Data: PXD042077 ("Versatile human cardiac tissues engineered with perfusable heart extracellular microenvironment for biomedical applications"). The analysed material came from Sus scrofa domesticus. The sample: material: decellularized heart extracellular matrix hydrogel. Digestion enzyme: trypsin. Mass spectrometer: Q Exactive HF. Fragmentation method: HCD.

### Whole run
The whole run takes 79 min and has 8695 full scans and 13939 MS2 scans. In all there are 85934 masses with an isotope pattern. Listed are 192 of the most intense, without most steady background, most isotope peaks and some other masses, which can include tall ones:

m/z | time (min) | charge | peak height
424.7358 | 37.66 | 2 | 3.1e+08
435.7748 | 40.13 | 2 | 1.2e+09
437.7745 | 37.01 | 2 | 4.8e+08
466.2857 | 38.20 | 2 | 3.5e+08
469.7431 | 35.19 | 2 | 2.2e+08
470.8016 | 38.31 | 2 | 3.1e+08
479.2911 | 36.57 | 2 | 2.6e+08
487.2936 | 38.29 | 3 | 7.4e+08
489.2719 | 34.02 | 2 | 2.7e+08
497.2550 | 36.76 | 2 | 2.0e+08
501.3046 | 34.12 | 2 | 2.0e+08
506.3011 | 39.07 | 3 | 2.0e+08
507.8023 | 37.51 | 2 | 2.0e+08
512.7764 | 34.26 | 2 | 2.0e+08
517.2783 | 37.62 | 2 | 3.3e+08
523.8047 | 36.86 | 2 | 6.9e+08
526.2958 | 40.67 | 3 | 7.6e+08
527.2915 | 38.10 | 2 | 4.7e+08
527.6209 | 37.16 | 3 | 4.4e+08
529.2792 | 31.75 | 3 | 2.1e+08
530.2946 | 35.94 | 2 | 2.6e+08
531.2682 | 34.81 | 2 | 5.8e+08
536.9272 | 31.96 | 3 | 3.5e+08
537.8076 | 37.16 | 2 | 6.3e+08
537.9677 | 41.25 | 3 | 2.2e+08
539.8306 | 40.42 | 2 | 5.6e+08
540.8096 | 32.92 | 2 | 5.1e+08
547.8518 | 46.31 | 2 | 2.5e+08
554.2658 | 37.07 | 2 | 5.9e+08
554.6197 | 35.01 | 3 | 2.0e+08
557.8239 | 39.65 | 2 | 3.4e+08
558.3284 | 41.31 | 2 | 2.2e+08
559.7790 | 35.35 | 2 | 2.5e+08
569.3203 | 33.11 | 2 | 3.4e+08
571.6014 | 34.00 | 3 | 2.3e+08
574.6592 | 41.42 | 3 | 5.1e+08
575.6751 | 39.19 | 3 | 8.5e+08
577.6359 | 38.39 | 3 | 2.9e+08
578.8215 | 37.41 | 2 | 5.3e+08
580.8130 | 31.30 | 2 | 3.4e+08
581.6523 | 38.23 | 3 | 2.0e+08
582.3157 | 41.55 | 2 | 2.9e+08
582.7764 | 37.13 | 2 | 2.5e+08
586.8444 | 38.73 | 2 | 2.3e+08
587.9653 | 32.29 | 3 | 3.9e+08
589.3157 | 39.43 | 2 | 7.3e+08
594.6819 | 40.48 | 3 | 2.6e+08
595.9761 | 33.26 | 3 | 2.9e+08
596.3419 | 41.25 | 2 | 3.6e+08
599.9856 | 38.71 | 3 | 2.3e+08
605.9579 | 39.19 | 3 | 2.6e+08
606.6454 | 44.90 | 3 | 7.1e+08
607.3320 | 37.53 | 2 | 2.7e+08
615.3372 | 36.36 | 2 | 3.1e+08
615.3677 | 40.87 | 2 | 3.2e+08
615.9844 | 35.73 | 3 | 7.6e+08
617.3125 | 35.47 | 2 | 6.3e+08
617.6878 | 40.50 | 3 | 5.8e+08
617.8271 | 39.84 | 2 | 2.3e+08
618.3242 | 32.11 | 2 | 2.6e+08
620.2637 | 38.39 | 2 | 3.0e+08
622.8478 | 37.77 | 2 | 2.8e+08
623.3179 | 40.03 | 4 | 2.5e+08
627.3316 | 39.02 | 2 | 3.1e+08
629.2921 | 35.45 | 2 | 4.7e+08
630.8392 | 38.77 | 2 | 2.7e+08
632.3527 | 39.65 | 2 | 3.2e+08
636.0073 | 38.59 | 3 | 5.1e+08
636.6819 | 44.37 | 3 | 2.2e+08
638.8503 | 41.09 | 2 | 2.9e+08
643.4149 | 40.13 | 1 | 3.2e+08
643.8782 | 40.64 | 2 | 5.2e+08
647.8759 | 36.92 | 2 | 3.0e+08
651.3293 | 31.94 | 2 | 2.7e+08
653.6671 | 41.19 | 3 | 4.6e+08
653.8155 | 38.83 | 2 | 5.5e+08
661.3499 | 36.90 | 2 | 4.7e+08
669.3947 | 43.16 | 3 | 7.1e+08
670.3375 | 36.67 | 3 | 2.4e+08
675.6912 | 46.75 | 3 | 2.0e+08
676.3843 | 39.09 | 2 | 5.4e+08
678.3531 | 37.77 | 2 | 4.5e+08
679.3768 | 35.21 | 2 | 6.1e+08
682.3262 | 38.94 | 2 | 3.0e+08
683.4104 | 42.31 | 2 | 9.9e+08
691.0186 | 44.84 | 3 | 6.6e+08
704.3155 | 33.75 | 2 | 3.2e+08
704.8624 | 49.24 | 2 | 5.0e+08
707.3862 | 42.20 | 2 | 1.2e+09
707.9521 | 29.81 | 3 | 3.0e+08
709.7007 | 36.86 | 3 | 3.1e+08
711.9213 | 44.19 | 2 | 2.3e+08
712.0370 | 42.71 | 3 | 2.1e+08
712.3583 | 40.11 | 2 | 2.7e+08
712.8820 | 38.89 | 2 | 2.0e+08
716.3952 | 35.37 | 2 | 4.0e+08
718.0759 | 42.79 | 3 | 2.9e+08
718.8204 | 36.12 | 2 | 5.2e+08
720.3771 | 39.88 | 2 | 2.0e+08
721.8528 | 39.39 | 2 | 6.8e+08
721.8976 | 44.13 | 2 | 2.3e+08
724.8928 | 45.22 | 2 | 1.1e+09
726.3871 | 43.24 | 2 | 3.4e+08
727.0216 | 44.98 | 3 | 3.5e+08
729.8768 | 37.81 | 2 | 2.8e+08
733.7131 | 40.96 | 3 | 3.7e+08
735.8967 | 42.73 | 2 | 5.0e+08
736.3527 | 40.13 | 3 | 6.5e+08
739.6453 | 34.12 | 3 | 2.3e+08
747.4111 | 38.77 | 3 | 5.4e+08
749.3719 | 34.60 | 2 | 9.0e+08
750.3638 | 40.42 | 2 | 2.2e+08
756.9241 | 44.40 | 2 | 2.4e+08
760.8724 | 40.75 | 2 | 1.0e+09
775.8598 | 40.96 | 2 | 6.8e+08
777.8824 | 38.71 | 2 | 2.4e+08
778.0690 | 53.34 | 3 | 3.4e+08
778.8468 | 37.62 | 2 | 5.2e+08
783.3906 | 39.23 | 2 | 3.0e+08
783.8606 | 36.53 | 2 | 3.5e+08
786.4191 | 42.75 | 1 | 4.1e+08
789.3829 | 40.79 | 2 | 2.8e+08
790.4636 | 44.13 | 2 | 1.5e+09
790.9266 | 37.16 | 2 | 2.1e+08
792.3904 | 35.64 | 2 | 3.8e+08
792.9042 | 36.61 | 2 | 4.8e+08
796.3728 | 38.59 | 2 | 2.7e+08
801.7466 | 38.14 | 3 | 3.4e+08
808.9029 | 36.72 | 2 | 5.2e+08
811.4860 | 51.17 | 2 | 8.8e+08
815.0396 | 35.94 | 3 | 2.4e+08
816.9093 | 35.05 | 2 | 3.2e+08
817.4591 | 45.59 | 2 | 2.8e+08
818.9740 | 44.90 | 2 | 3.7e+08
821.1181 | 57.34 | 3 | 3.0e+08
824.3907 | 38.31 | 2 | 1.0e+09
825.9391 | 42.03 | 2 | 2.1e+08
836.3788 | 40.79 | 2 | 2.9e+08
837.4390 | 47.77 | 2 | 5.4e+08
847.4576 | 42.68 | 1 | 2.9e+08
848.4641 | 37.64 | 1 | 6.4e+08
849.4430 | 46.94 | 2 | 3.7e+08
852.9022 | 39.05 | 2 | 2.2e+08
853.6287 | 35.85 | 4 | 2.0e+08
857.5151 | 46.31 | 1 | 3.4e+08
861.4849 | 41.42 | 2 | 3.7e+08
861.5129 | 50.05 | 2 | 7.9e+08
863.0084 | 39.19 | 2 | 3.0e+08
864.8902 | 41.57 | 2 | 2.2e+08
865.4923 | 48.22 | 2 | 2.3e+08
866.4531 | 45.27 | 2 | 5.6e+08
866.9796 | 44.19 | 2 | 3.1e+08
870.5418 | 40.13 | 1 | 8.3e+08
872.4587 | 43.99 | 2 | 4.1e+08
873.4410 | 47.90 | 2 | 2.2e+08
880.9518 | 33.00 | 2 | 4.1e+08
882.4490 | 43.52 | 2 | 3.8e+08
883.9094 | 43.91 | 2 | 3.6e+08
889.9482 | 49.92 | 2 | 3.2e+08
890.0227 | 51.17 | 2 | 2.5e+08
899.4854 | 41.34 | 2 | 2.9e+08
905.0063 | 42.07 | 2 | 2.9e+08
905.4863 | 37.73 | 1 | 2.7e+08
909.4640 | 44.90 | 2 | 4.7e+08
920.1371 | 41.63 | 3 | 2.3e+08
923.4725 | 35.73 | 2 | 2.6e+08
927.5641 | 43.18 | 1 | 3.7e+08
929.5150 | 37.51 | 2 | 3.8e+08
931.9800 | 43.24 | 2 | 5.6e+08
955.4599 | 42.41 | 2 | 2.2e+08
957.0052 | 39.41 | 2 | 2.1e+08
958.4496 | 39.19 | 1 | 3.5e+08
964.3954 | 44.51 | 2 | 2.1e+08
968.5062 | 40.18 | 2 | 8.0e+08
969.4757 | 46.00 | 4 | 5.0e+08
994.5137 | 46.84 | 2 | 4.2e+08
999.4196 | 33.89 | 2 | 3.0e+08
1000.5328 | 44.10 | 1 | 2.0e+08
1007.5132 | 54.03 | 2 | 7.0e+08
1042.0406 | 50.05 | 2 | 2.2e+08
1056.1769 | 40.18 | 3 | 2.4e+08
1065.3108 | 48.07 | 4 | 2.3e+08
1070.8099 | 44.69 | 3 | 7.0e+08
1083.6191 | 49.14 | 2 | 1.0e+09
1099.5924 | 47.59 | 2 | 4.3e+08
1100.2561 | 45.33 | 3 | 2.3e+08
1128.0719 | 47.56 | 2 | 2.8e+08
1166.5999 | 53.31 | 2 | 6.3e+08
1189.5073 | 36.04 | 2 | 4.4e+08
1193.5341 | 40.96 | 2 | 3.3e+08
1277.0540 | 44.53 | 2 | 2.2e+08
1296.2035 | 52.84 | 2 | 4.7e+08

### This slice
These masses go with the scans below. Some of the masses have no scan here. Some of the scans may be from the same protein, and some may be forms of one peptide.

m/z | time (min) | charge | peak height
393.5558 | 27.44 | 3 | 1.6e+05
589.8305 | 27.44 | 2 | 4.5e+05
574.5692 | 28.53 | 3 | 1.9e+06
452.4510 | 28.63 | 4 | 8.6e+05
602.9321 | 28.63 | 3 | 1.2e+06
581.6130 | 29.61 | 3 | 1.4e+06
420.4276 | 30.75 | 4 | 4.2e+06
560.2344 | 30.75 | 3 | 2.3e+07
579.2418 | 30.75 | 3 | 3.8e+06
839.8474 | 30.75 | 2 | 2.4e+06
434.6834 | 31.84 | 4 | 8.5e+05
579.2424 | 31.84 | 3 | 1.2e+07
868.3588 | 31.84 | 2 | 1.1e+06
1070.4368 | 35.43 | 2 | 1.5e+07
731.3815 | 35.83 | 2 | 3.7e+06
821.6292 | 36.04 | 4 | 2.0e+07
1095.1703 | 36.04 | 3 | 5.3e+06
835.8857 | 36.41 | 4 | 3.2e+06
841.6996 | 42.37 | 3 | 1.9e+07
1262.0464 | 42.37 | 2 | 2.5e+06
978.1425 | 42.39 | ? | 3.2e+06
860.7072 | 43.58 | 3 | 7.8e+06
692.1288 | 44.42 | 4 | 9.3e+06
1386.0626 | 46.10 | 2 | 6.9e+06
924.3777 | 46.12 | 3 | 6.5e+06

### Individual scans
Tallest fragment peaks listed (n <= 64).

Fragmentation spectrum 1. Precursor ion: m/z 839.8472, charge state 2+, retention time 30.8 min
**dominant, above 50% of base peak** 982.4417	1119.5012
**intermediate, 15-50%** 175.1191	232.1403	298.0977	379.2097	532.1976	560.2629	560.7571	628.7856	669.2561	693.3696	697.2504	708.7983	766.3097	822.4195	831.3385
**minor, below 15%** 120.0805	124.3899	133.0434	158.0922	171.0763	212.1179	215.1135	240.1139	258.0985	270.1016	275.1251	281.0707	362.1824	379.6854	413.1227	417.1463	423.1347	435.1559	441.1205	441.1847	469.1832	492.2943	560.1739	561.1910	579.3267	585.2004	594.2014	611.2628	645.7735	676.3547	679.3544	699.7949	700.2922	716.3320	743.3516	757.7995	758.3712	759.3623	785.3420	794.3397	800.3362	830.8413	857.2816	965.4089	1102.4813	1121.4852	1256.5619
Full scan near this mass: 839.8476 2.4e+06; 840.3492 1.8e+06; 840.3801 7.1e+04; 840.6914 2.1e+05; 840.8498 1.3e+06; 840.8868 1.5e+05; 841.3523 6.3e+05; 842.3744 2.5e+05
Best match: FDC(+57.02)HHC(+57.02)ENSLFGR (99%)
From: Four and a half LIM domains 2 (A0A8D0RCU1)
Annotated peaks: imm. F 120.0805, imm. C(cam) 133.0434, y1-NH3 158.0922, y1 175.1191, y2-NH3 215.1135, y2 232.1403, internal-C(+57.02)H-CO 270.1016, internal-HH 275.1251, internal-C(+57.02)H 298.0977, y3-NH3 362.1824, y3 379.2097, internal-DC(+57.02)H 413.1227, b3 423.1347, internal-C(+57.02)HH 435.1559, y4 492.2943, y5 579.3267, b9-H2O 2+ 585.2004, b9 2+ 594.2014, y10 2+ 628.7856, a5 669.2561, y6 693.3696, b5 697.2504, y11-H2O 2+ 699.7949, y11-NH3 2+ 700.2922, y11 2+ 708.7983, y12-NH3 2+ 757.7995, y12 2+ 766.3097, y7 822.4195, p-H2O 2+ 830.8413, p-NH3 2+ 831.3385, b6 857.2816, y8-NH3 965.4089, y8 982.4417, y9-NH3 1102.4813, y9 1119.5012, y10 1256.5619

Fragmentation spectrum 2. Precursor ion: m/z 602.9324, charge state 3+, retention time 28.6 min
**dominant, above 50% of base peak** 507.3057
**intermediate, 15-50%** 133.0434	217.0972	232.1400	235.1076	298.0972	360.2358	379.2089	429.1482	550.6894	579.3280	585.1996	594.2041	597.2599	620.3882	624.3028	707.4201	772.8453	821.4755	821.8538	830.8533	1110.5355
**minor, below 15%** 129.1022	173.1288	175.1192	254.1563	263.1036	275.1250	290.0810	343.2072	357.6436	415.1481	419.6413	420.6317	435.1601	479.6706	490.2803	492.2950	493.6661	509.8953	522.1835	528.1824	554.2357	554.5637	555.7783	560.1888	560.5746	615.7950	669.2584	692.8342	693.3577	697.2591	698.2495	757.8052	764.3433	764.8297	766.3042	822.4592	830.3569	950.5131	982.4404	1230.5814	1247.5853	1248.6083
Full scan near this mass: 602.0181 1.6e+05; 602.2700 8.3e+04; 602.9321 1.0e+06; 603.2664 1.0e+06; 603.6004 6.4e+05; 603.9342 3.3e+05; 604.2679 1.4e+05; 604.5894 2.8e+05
Compared with scan 1, the neutral mass is about 128.10 Da heavier. Recurring here: that scan's b5 and b9 2+. Shifted by that mass: scan 1's y2 to 360.2358 (y3 here), y3 to 507.3057 (y4 here), y4 to 620.3882 (y5 here), y5 to 707.4201 (y6 here), y6 to 821.4755 (y7 here).
Best match: FDC(+57.02)HHC(+57.02)ENSLFGRK (99%)
From: Four and a half LIM domains 2 (A0A8D0RCU1)
Annotated peaks: y1-H2O 129.1022, imm. C(cam) 133.0434, a2 235.1076, y4 2+ 254.1563, b2 263.1036, internal-HH 275.1250, internal-C(+57.02)E 290.0810, internal-C(+57.02)H 298.0972, y3-NH3 343.2072, y3 360.2358, b6 2+ 429.1482, internal-C(+57.02)HH 435.1601, y4-NH3 490.2803, b7 2+ 493.6661, y4 507.3057, b8 2+ 550.6894, y9 2+ 555.7783, b4 560.1888, b9-H2O 2+ 585.1996, b9 2+ 594.2041, p-NH3 3+ 597.2599, y10-NH3 2+ 615.7950, y5 620.3882, y10 2+ 624.3028, a5 669.2584, y11 2+ 692.8342, b5 697.2591, y6 707.4201, y12-NH3 2+ 764.3433, y12 2+ 772.8453, y7 821.4755, y13-NH3 2+ 821.8538, y13 2+ 830.3569, b13 2+ 830.8533, y8 950.5131, y9 1110.5355, y10-NH3 1230.5814, y10 1247.5853

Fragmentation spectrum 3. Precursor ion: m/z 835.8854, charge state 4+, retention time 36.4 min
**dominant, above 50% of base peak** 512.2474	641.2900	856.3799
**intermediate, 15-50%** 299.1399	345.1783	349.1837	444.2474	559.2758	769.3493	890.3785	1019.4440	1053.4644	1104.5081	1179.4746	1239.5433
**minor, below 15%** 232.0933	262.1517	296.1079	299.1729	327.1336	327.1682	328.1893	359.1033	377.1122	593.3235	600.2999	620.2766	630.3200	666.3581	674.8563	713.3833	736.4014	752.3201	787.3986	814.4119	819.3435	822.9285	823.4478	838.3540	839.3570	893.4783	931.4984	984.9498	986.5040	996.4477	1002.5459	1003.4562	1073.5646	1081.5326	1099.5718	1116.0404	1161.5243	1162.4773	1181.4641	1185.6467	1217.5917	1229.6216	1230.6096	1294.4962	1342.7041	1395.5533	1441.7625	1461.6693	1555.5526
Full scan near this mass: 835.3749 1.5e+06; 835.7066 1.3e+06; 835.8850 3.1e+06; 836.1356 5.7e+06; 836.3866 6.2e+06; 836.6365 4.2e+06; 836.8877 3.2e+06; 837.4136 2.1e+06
Best match: (+57.02)-SSLVDKPFAAKEDQVLC(+57.02)TDC(+57.02)YSQEYSSR (75%); alternatively something else (25%)
From: Four and a half LIM domains 2 (A0A8D0RCU1), if the peptide is right
Annotated peaks: b2 232.0933, y2 262.1517, b3-H2O 327.1682, internal-LVD 328.1893, b3 345.1783, y3 349.1837, internal-C(+57.02)TD-H2O 359.1033, internal-C(+57.02)TD 377.1122, b4 444.2474, y4 512.2474, b5 559.2758, y5 641.2900, y6-NH3 752.3201, y6 769.3493, b14 2+ 787.3986, y7-NH3 839.3570, y7 856.3799, b16 2+ 893.4783, b8 931.4984, y8 1019.4440, b10 1073.5646, b19 2+ 1081.5326, y9 1179.4746, y10 1294.4962, y11 1395.5533

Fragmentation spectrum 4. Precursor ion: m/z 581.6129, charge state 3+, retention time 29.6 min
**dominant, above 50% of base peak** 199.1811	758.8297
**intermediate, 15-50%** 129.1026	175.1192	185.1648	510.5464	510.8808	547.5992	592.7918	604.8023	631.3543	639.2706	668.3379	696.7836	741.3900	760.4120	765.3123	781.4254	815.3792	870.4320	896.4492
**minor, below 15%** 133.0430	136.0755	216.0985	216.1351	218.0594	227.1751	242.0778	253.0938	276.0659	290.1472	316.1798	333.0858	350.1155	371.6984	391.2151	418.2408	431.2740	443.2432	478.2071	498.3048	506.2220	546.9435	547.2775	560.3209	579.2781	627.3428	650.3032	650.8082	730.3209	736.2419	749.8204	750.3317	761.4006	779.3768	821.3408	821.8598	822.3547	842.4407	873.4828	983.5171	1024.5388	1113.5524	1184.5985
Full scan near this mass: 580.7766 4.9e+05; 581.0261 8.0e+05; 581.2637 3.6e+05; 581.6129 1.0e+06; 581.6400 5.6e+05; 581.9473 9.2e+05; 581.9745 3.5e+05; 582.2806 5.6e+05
Best match: LIGC(+57.02)DC(+57.02)KDLSYKDR (99%)
From: Four and a half LIM domains 2 (A0A8D0RCU1)
Annotated peaks: imm. C(cam) 133.0430, imm. Y 136.0755, y1 175.1192, a2 199.1811, internal-GC(+57.02) 218.0594, b2 227.1751, internal-C(+57.02)D 276.0659, y2 290.1472, internal-GC(+57.02)D 333.0858, y6 2+ 391.2151, y3 418.2408, y12 3+ 506.2220, y9 2+ 592.7918, y10 2+ 650.3032, y10 2+ 13C 650.8082, y5 668.3379, y11 2+ 730.3209, y12-H2O 2+ 749.8204, y12 2+ 758.8297, y6 781.4254, y13 2+ 815.3792, y7 896.4492, y8 1024.5388

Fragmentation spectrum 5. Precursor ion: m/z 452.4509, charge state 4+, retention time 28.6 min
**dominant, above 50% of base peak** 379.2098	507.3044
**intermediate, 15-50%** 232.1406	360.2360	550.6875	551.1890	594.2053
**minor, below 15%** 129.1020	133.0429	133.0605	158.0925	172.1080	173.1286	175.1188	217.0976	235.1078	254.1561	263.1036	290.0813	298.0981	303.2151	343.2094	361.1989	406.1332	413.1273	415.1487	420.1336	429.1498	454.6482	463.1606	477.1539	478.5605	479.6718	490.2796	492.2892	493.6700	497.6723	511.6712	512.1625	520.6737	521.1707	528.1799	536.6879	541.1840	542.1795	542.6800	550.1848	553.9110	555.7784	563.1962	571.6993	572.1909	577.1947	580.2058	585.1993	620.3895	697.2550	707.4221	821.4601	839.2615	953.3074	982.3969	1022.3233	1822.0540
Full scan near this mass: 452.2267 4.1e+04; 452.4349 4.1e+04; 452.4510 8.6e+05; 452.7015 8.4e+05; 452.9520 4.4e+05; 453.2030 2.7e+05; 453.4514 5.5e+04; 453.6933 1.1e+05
The same neutral mass as scan 2, in a different charge state and at about the same time. Recurring here: scan 2's b9 2+, y3, y4, y4 2+, y5, y6, y7 and y9 2+.
Best match: FDC(+57.02)HHC(+57.02)ENSLFGRK (99%)
From: Four and a half LIM domains 2 (A0A8D0RCU1)
Annotated peaks: y1-H2O 129.1020, imm. C(cam) 133.0429, y3-NH3 2+ 172.1080, a2 235.1078, y4 2+ 254.1561, b2 263.1036, internal-C(+57.02)E 290.0813, internal-C(+57.02)H 298.0981, y2 303.2151, y3-NH3 343.2094, y3 360.2360, internal-FGR 361.1989, internal-DC(+57.02)H 413.1273, b6 2+ 429.1498, y4-NH3 490.2796, b7 2+ 493.6700, y4 507.3044, internal-HC(+57.02)EN 541.1840, b4-H2O 542.1795, internal-DC(+57.02)HH 550.1848, b8 2+ 550.6875, b8 2+ 13C 551.1890, y13 3+ 553.9110, y9 2+ 555.7784, b9-H2O 2+ 585.1993, b9 2+ 594.2053, y5 620.3895, b5 697.2550, y6 707.4221, y7 821.4601

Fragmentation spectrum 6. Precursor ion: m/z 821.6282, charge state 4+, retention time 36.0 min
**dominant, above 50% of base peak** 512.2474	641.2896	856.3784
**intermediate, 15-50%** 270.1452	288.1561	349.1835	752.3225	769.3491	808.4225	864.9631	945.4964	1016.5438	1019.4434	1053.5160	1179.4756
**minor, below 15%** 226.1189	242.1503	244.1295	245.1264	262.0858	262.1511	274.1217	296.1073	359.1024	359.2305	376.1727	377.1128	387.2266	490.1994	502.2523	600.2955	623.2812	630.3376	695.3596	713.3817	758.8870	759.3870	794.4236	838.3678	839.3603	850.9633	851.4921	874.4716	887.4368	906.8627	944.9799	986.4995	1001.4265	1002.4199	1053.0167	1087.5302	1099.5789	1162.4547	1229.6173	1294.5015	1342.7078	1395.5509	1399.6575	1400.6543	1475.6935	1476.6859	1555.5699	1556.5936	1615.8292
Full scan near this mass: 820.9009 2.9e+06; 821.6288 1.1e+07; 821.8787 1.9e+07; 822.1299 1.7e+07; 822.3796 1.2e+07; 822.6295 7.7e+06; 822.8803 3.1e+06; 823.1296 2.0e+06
Best match: SSLVDKPFAAKEDQVLC(+57.02)TDC(+57.02)YSQEYSSR (99%)
From: Four and a half LIM domains 2 (A0A8D0RCU1)
Annotated peaks: internal-DK 244.1295, y2-NH3 245.1264, internal-C(+57.02)T 262.0858, y2 262.1511, b3-H2O 270.1452, internal-LC(+57.02) 274.1217, b3 288.1561, y3 349.1835, internal-C(+57.02)TD-H2O 359.1024, a4 359.2305, y6-H2O 2+ 376.1727, internal-C(+57.02)TD 377.1128, b4 387.2266, internal-LC(+57.02)TD 490.1994, b5 502.2523, y4 512.2474, y5-H2O 623.2812, y5 641.2896, y6-NH3 752.3225, b14 2+ 758.8870, b14 2+ 13C 759.3870, y6 769.3491, b15 2+ 808.4225, y7-H2O 838.3678, y7-NH3 839.3603, y7 856.3784, b16 2+ 864.9631, b8 874.4716, b17 2+ 944.9799, b18-H2O 2+ 986.4995, y8-H2O 1001.4265, y8-NH3 1002.4199, b10 1016.5438, y8 1019.4434, b19 2+ 1053.0167, b19 2+ 13C 1053.5160, y9-NH3 1162.4547, y9 1179.4756, y10 1294.5015, y11 1395.5509, y12 1555.5699, b15 1615.8292

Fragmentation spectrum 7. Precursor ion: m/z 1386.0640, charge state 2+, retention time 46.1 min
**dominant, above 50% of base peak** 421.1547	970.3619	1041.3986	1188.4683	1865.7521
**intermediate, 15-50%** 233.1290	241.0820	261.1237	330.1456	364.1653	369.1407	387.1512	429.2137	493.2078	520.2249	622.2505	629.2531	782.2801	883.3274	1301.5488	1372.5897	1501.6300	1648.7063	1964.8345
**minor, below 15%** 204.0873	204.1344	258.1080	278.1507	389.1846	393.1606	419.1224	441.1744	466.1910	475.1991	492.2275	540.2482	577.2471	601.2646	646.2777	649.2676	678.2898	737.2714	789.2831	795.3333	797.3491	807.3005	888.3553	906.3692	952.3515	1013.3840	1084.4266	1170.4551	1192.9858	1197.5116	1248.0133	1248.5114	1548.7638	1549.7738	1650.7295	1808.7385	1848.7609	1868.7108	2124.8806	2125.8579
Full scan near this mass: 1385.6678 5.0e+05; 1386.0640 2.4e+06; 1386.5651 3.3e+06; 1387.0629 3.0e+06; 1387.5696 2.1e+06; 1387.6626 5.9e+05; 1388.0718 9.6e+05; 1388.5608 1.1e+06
Best match: EEQPYC(+57.02)VGC(+57.02)FEALFASTC(+57.02)EEC(+57.02)GK (99%)
From: Four and a half LIM domains 2 (A0A8D0RCU1)
Annotated peaks: y2 204.1344, internal-PY-CO 233.1290, b2-H2O 241.0820, internal-EQ 258.1080, internal-PY 261.1237, y3 364.1653, b3-H2O 369.1407, b3 387.1512, internal-QPY 389.1846, internal-C(+57.02)EE 419.1224, internal-PYC(+57.02) 421.1547, b4-H2O 466.1910, y4-H2O 475.1991, y4 493.2078, internal-PYC(+57.02)V 520.2249, internal-PYC(+57.02)VG 577.2471, y5 622.2505, b5-H2O 629.2531, y12-NH3 2+ 678.2898, internal-PYC(+57.02)VGC(+57.02) 737.2714, y6 782.2801, b6-H2O 789.2831, b6 807.3005, y7 883.3274, b7-H2O 888.3553, b7 906.3692, y8-H2O 952.3515, y8 970.3619, y9 1041.3986, y10-H2O 1170.4551, y10 1188.4683, y20 2+ 1192.9858, y21-H2O 2+ 1248.0133, y21-NH3 2+ 1248.5114, y11 1301.5488, y12 1372.5897, y13 1501.6300, y14 1648.7063, y15 1808.7385, y16 1865.7521, y17 1964.8345

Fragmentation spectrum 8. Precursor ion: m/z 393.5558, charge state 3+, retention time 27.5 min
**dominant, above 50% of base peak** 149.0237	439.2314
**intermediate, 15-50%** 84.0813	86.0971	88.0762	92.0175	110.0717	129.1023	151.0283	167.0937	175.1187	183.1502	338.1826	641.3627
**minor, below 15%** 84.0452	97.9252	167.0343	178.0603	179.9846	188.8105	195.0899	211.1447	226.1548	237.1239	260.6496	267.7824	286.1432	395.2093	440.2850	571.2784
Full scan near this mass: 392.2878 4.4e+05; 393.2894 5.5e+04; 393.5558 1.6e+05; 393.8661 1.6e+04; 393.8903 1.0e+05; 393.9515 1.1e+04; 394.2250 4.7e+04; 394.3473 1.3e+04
Best match: KPITSGGVTYR (99%)
From: Four and a half LIM domains 2 (A0A8D0RCU1)
Annotated peaks: imm. K-NH3 84.0813, imm. L/I 86.0971, y1 175.1187, b2 226.1548, y4-H2O 2+ 260.6496, y2 338.1826, y3 439.2314, b4 440.2850, b7 641.3627

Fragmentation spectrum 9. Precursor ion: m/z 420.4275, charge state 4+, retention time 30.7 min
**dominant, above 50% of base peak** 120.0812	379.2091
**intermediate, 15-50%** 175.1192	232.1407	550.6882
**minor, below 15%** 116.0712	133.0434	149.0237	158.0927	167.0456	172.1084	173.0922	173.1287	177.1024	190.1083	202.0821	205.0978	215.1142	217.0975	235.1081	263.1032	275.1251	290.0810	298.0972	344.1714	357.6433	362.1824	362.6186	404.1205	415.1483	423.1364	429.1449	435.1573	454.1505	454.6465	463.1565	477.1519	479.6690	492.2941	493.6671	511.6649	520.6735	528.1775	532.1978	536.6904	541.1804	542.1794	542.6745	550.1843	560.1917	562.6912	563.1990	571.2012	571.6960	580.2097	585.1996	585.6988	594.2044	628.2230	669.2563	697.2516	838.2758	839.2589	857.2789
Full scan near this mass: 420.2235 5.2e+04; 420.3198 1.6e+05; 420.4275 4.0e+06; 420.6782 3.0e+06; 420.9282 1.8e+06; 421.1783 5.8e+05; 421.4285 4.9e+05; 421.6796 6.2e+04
Same neutral mass as scan 1, at another charge and at about the same time. The peaks in common include scan 1's b3, b5, b6, b9 2+, y1, y2, y3 and y4.
Best match: FDC(+57.02)HHC(+57.02)ENSLFGR (99%)
From: Four and a half LIM domains 2 (A0A8D0RCU1)
Annotated peaks: imm. F 120.0812, imm. C(cam) 133.0434, y1-NH3 158.0927, y1 175.1192, internal-FG-CO 177.1024, y3 2+ 190.1083, internal-NS 202.0821, internal-FG 205.0978, y2-NH3 215.1142, y2 232.1407, a2 235.1081, b2 263.1032, internal-HH 275.1251, internal-C(+57.02)E 290.0810, internal-C(+57.02)H 298.0972, y3-NH3 362.1824, y3 379.2091, b3 423.1364, b6 2+ 429.1449, internal-C(+57.02)HH 435.1573, y4 492.2941, b7 2+ 493.6671, a4 532.1978, internal-HC(+57.02)EN 541.1804, b4-H2O 542.1794, internal-DC(+57.02)HH 550.1843, b8 2+ 550.6882, b4 560.1917, b9-H2O 2+ 585.1996, b9-H2O 2+ 13C 585.6988, b9 2+ 594.2044, a5 669.2563, b5 697.2516, b6 857.2789

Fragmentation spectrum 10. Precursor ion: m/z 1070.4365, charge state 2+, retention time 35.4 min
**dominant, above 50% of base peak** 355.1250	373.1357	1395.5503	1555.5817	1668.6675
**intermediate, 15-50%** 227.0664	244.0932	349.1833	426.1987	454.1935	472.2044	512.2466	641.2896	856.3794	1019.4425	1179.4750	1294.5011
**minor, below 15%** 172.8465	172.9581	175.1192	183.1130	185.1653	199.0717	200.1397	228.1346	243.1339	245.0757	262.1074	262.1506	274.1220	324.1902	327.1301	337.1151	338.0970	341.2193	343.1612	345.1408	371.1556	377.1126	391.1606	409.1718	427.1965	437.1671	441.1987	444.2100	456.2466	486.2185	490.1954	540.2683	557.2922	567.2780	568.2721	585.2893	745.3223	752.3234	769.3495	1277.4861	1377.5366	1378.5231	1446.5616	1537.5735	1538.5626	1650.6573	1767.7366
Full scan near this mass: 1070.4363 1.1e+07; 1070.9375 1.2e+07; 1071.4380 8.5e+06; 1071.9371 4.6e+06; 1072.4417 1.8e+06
Against scan 6, the neutral mass is about 1143.63 Da lighter. Shared peaks include that scan's y5, y6, y7, y8, y9, y10, y11 and y12. Moved by the same mass: that scan's b15 to 472.2044 (b4 here).
Best match: EDQVLC(+57.02)TDC(+57.02)YSQEYSSR (99%)
From: Four and a half LIM domains 2 (A0A8D0RCU1)
Annotated peaks: y1 175.1192, internal-QV-CO 200.1397, b2-H2O 227.0664, internal-QV 228.1346, internal-DQ 244.0932, b2 245.0757, y2 262.1506, internal-LC(+57.02) 274.1220, internal-QVL 341.2193, internal-DQV 343.1612, a3 345.1408, y3 349.1833, b3-H2O 355.1250, b3 373.1357, internal-C(+57.02)TD 377.1126, a4 444.2100, b4-H2O 454.1935, internal-DQVL 456.2466, b4 472.2044, internal-LC(+57.02)TD 490.1954, y4 512.2466, a5 557.2922, b5-H2O 567.2780, b5 585.2893, y5 641.2896, b6 745.3223, y6-NH3 752.3234, y6 769.3495, y7 856.3794, y8 1019.4425, y9 1179.4750, y10-NH3 1277.4861, y10 1294.5011, y11-H2O 1377.5366, y11-NH3 1378.5231, y11 1395.5503, y12-H2O 1537.5735, y12-NH3 1538.5626, y12 1555.5817, y13-H2O 1650.6573, y13 1668.6675, y14 1767.7366

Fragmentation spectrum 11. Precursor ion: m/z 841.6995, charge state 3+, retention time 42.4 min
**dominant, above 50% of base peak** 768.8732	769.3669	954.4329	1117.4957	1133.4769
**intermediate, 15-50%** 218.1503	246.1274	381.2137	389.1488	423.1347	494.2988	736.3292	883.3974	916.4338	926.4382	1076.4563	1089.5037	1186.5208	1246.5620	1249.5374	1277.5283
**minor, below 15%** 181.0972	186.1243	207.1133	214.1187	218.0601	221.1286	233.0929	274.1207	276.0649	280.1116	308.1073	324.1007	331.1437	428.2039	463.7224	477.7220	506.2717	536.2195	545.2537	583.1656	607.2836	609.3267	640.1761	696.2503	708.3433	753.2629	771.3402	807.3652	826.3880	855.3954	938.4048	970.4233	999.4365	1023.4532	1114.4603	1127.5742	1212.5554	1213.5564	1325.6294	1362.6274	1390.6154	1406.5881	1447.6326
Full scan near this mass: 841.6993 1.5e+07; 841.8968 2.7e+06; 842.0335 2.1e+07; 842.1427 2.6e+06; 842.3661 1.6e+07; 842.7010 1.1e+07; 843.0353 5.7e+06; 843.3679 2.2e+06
Best match: FTSRDEFAYC(+57.02)LGC(+57.02)FC(+57.02)DLYAK (99%)
From: Four and a half LIM domains 2 (A0A8D0RCU1)
Annotated peaks: internal-GC(+57.02) 218.0601, y2 218.1503, a2 221.1286, internal-C(+57.02)L-CO 246.1274, internal-C(+57.02)L 274.1207, internal-C(+57.02)D 276.0649, internal-C(+57.02)F-CO 280.1116, internal-C(+57.02)F 308.1073, internal-YC(+57.02) 324.1007, internal-C(+57.02)LG 331.1437, y3 381.2137, internal-C(+57.02)DL 389.1488, internal-FC(+57.02)D 423.1347, b8 2+ 477.7220, y4 494.2988, internal-FC(+57.02)DL 536.2195, internal-C(+57.02)FC(+57.02)D 583.1656, b5 607.2836, y5 609.3267, b6 736.3292, a7 855.3954, b7 883.3974, y7 916.4338, a8 926.4382, b8 954.4329, y8 1076.4563, a9 1089.5037, b9 1117.4957, y9 1133.4769, y10 1246.5620, a10 1249.5374, b10 1277.5283, b11 1390.6154, y11 1406.5881, b12 1447.6326

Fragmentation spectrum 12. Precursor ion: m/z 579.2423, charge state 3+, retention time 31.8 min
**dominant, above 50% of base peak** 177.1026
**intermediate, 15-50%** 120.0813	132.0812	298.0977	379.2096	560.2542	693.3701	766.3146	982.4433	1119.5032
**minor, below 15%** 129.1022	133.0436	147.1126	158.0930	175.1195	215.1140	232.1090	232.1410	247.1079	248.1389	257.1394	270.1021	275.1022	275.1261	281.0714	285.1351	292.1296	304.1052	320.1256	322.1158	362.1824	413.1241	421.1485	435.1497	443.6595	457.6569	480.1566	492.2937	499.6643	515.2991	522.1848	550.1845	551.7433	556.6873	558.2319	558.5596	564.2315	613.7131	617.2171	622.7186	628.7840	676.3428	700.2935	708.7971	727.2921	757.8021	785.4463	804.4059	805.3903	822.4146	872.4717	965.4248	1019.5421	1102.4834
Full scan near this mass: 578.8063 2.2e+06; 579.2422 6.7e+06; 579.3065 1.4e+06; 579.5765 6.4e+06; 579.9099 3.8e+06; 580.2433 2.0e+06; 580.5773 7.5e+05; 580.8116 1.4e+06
Compared with scan 9, the neutral mass is about 57.02 Da heavier. Shared peaks include scan 9's y1, y2, y3 and y4. Shifted by that mass, divided by the ion's charge: scan 9's b2 to 320.1256, b3 to 480.1566, b4 to 617.2171, b6 2+ to 457.6569, b9 2+ to 622.7186.
Best match: (+57.02)-FDC(+57.02)HHC(+57.02)ENSLFGR (90%)
From: Four and a half LIM domains 2 (A0A8D0RCU1)
Annotated peaks: imm. F 120.0813, imm. C(cam) 133.0436, y1-NH3 158.0930, y1 175.1195, a1 177.1026, y2-NH3 215.1140, y2 232.1410, internal-C(+57.02)H-CO 270.1021, internal-HH 275.1261, a2 292.1296, internal-C(+57.02)H 298.0977, b2 320.1256, y3-NH3 362.1824, y3 379.2096, internal-DC(+57.02)H 413.1241, b6 2+ 457.6569, b3 480.1566, y4 492.2937, internal-DC(+57.02)HH 550.1845, y9-NH3 2+ 551.7433, y9 2+ 560.2542, b9-H2O 2+ 613.7131, b4 617.2171, b9 2+ 622.7186, y10 2+ 628.7840, y6-NH3 676.3428, y6 693.3701, y11-NH3 2+ 700.2935, y11 2+ 708.7971, y12-NH3 2+ 757.8021, y12 2+ 766.3146, y7-H2O 804.4059, y7-NH3 805.3903, y7 822.4146, y8-NH3 965.4248, y8 982.4433, y9-NH3 1102.4834, y9 1119.5032

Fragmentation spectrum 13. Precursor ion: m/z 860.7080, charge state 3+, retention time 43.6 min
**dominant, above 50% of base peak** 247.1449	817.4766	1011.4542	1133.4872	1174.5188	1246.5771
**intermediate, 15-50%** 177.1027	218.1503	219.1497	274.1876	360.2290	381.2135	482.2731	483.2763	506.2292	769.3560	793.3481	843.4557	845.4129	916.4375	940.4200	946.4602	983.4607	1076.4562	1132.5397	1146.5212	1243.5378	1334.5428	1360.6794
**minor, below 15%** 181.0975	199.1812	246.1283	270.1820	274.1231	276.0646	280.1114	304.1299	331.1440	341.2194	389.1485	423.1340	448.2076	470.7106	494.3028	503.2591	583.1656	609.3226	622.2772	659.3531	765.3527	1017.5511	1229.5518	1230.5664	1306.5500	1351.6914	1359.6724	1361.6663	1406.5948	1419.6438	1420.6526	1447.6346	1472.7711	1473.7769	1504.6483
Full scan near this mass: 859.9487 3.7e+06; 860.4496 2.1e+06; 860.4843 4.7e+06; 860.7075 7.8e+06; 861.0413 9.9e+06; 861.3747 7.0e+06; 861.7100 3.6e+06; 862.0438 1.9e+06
Best match: (+57.02)-FTSRDEFAYC(+57.02)LGC(+57.02)FC(+57.02)DLYAK (40%); alternatively FTSRDE(+57.02)FAYC(+57.02)LGC(+57.02)FC(+57.02)DLYAK (5%); alternatively something else (55%)
From: Four and a half LIM domains 2 (A0A8D0RCU1), if the peptide is right
Annotated peaks for the leading candidate: a1 177.1027, y2 218.1503, internal-C(+57.02)L-CO 246.1283, internal-C(+57.02)L 274.1231, internal-C(+57.02)D 276.0646, internal-C(+57.02)LG 331.1440, y3 381.2135, internal-C(+57.02)DL 389.1485, internal-FC(+57.02)D 423.1340, b7 2+ 470.7106, y4 494.3028, b8 2+ 506.2292, internal-C(+57.02)FC(+57.02)D 583.1656, y5 609.3226, a6 765.3527, y6 769.3560, b6 793.3481, y7 916.4375, b7 940.4200, a8 983.4607, b8 1011.4542, y8 1076.4562, y9 1133.4872, a9 1146.5212, b9 1174.5188, y10-NH3 1229.5518, y10 1246.5771, a10 1306.5500, b10 1334.5428, y11 1406.5948, a11 1419.6438, a11 13C 1420.6526, b11 1447.6346, b12 1504.6483

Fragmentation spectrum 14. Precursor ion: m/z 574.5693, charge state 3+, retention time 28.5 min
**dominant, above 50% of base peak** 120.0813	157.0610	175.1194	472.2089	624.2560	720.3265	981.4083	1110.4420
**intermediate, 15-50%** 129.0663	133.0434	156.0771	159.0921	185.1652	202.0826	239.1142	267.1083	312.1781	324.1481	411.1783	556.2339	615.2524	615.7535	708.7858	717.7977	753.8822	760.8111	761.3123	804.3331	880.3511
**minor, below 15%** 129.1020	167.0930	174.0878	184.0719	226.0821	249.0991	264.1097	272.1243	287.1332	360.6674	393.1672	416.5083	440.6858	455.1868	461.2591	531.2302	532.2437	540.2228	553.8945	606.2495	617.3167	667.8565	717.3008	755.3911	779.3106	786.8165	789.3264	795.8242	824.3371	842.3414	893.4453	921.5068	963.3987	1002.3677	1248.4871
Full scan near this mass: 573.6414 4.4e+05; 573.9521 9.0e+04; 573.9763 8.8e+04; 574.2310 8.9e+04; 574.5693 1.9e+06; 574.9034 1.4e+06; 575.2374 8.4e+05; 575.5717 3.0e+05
Best match: (+57.02)-GSSWHETC(+57.02)FTC(+57.02)HR (90%)
From: Four and a half LIM domains 2 (A0A8D0RCU1)
Annotated peaks: imm. F 120.0813, imm. C(cam) 133.0434, imm. W 159.0921, a2 174.0878, y1 175.1194, b2-H2O 184.0719, b2 202.0826, internal-HE-CO 239.1142, internal-HE-H2O 249.0991, internal-HE 267.1083, y4 2+ 287.1332, y2 312.1781, internal-WH 324.1481, y5 2+ 360.6674, internal-SWH-H2O 393.1672, internal-SWH 411.1783, y6 2+ 440.6858, y3-NH3 455.1868, y3 472.2089, internal-SWHE 540.2228, y4-NH3 556.2339, y9-H2O 2+ 615.2524, y9-NH3 2+ 615.7535, y9 2+ 624.2560, y10-NH3 2+ 708.7858, y10 2+ 717.3008, y10 2+ 13C 717.7977, y5 720.3265, y11 2+ 760.8111, y11 2+ 13C 761.3123, y12-NH3 2+ 795.8242, y12 2+ 804.3331, b7-H2O 824.3371, b7 842.3414, y6 880.3511, y7-H2O 963.3987, y7 981.4083, b8 1002.3677, y8 1110.4420

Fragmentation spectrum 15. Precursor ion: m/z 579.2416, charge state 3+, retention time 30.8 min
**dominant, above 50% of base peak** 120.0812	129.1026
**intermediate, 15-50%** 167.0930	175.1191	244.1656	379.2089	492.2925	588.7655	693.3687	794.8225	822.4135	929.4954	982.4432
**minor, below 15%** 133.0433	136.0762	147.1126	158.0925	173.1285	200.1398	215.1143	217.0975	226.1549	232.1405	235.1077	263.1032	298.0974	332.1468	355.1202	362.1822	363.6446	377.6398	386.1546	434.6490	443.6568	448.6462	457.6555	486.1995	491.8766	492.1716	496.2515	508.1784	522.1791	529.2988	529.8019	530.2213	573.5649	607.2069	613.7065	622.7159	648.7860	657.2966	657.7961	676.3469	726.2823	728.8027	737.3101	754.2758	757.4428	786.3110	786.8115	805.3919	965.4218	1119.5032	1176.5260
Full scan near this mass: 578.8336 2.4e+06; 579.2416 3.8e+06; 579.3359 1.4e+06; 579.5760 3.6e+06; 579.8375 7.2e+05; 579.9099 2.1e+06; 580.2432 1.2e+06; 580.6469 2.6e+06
Same precursor as scan 12. A modification may sit on another residue here, which would move the fragments between the two sites. Shared peaks include scan 12's b9 2+, y1, y2, y3, y4, y6, y7 and y8.
Best match: FDC(+57.02)HH(+57.02)C(+57.02)ENSLFGR (70%); alternatively something else (30%)
From: Four and a half LIM domains 2 (A0A8D0RCU1), if the peptide is right
Annotated peaks: imm. F 120.0812, imm. C(cam) 133.0433, y1-NH3 158.0925, y1 175.1191, y2-NH3 215.1143, y2 232.1405, a2 235.1077, b2 263.1032, internal-C(+57.02)H 298.0974, internal-HH(+57.02) 332.1468, internal-H(+57.02)C(+57.02) 355.1202, y3-NH3 362.1822, b5 2+ 377.6398, y3 379.2089, b6-H2O 2+ 448.6462, b6 2+ 457.6555, y11 3+ 491.8766, y4 492.2925, b7 2+ 522.1791, y12 3+ 530.2213, p-NH3 3+ 573.5649, y9 2+ 588.7655, internal-DC(+57.02)HH(+57.02) 607.2069, b9-H2O 2+ 613.7065, b9 2+ 622.7159, y10-NH3 2+ 648.7860, y10 2+ 657.2966, y10 2+ 13C 657.7961, y6-NH3 676.3469, y6 693.3687, a5 726.2823, y11-NH3 2+ 728.8027, y11 2+ 737.3101, b5 754.2758, y12-NH3 2+ 786.3110, y12-NH3 2+ 13C 786.8115, y12 2+ 794.8225, y7-NH3 805.3919, y7 822.4135, y8-NH3 965.4218, y8 982.4432, y9 1176.5260

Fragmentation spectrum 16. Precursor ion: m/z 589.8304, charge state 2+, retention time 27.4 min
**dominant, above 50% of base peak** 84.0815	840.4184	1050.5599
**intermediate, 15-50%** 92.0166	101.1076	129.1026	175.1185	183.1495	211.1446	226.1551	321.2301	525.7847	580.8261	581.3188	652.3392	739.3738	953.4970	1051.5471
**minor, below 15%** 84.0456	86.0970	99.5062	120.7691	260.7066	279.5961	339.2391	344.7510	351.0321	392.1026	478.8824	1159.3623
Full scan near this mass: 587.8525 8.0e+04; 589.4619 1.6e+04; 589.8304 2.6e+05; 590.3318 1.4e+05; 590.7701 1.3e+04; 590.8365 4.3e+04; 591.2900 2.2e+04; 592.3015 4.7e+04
Best match: KPITSGGVTYR (99%)
From: Four and a half LIM domains 2 (A0A8D0RCU1)
Annotated peaks: imm. K-NH3 84.0815, imm. L/I 86.0970, a1 101.1076, y1 175.1185, internal-PI-CO 183.1495, internal-PI 211.1446, b2 226.1551, b3-H2O 321.2301, b3 339.2391, y10 2+ 525.7847, p-H2O 2+ 580.8261, p-NH3 2+ 581.3188, y6 652.3392, y7 739.3738, y8 840.4184, y9 953.4970, y10 1050.5599

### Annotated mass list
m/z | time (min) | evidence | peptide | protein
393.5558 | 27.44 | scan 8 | KPITSGGVTYR | Four and a half LIM domains 2 (A0A8D0RCU1)
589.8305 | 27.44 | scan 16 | KPITSGGVTYR | Four and a half LIM domains 2 (A0A8D0RCU1)
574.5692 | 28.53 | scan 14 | (+57.02)-GSSWHETC(+57.02)FTC(+57.02)HR | Four and a half LIM domains 2 (A0A8D0RCU1)
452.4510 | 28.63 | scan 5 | FDC(+57.02)HHC(+57.02)ENSLFGRK | Four and a half LIM domains 2 (A0A8D0RCU1)
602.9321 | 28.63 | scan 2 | FDC(+57.02)HHC(+57.02)ENSLFGRK | Four and a half LIM domains 2 (A0A8D0RCU1)
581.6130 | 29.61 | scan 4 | LIGC(+57.02)DC(+57.02)KDLSYKDR | Four and a half LIM domains 2 (A0A8D0RCU1)
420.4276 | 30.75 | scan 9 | FDC(+57.02)HHC(+57.02)ENSLFGR | Four and a half LIM domains 2 (A0A8D0RCU1)
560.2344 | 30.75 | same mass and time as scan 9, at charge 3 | FDC(+57.02)HHC(+57.02)ENSLFGR | Four and a half LIM domains 2 (A0A8D0RCU1)
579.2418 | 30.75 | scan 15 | FDC(+57.02)HH(+57.02)C(+57.02)ENSLFGR (uncertain) | Four and a half LIM domains 2 (A0A8D0RCU1), if the peptide is right
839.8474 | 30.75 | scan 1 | FDC(+57.02)HHC(+57.02)ENSLFGR | Four and a half LIM domains 2 (A0A8D0RCU1)
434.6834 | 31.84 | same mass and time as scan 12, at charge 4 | (+57.02)-FDC(+57.02)HHC(+57.02)ENSLFGR | Four and a half LIM domains 2 (A0A8D0RCU1)
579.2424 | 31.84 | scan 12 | (+57.02)-FDC(+57.02)HHC(+57.02)ENSLFGR | Four and a half LIM domains 2 (A0A8D0RCU1)
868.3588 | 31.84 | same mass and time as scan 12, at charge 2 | (+57.02)-FDC(+57.02)HHC(+57.02)ENSLFGR | Four and a half LIM domains 2 (A0A8D0RCU1)
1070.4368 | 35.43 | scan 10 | EDQVLC(+57.02)TDC(+57.02)YSQEYSSR | Four and a half LIM domains 2 (A0A8D0RCU1)
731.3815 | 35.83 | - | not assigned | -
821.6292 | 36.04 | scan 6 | SSLVDKPFAAKEDQVLC(+57.02)TDC(+57.02)YSQEYSSR | Four and a half LIM domains 2 (A0A8D0RCU1)
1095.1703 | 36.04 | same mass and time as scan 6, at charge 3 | SSLVDKPFAAKEDQVLC(+57.02)TDC(+57.02)YSQEYSSR | Four and a half LIM domains 2 (A0A8D0RCU1)
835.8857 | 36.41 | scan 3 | (+57.02)-SSLVDKPFAAKEDQVLC(+57.02)TDC(+57.02)YSQEYSSR (uncertain) | Four and a half LIM domains 2 (A0A8D0RCU1), if the peptide is right
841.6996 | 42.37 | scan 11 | FTSRDEFAYC(+57.02)LGC(+57.02)FC(+57.02)DLYAK | Four and a half LIM domains 2 (A0A8D0RCU1)
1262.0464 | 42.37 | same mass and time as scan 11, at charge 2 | FTSRDEFAYC(+57.02)LGC(+57.02)FC(+57.02)DLYAK | Four and a half LIM domains 2 (A0A8D0RCU1)
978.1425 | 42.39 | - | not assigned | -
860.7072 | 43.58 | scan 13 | (+57.02)-FTSRDEFAYC(+57.02)LGC(+57.02)FC(+57.02)DLYAK (only a guess) | Four and a half LIM domains 2 (A0A8D0RCU1), if the peptide is right
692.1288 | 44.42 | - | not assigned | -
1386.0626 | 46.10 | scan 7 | EEQPYC(+57.02)VGC(+57.02)FEALFASTC(+57.02)EEC(+57.02)GK | Four and a half LIM domains 2 (A0A8D0RCU1)
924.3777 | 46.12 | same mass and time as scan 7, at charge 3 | EEQPYC(+57.02)VGC(+57.02)FEALFASTC(+57.02)EEC(+57.02)GK | Four and a half LIM domains 2 (A0A8D0RCU1)

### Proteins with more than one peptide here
- Scans 1, 2, 4, 5, 6, 7, 8, 9, 10, 11, 12, 14 and 16: 9 peptides of Four and a half LIM domains 2 (A0A8D0RCU1). These scans cover residues 59-72, 77-113, 127-154, 173-185, 221-231 and 254-273 of its 333 residues. Scans 3, 13 and 15 may belong here too.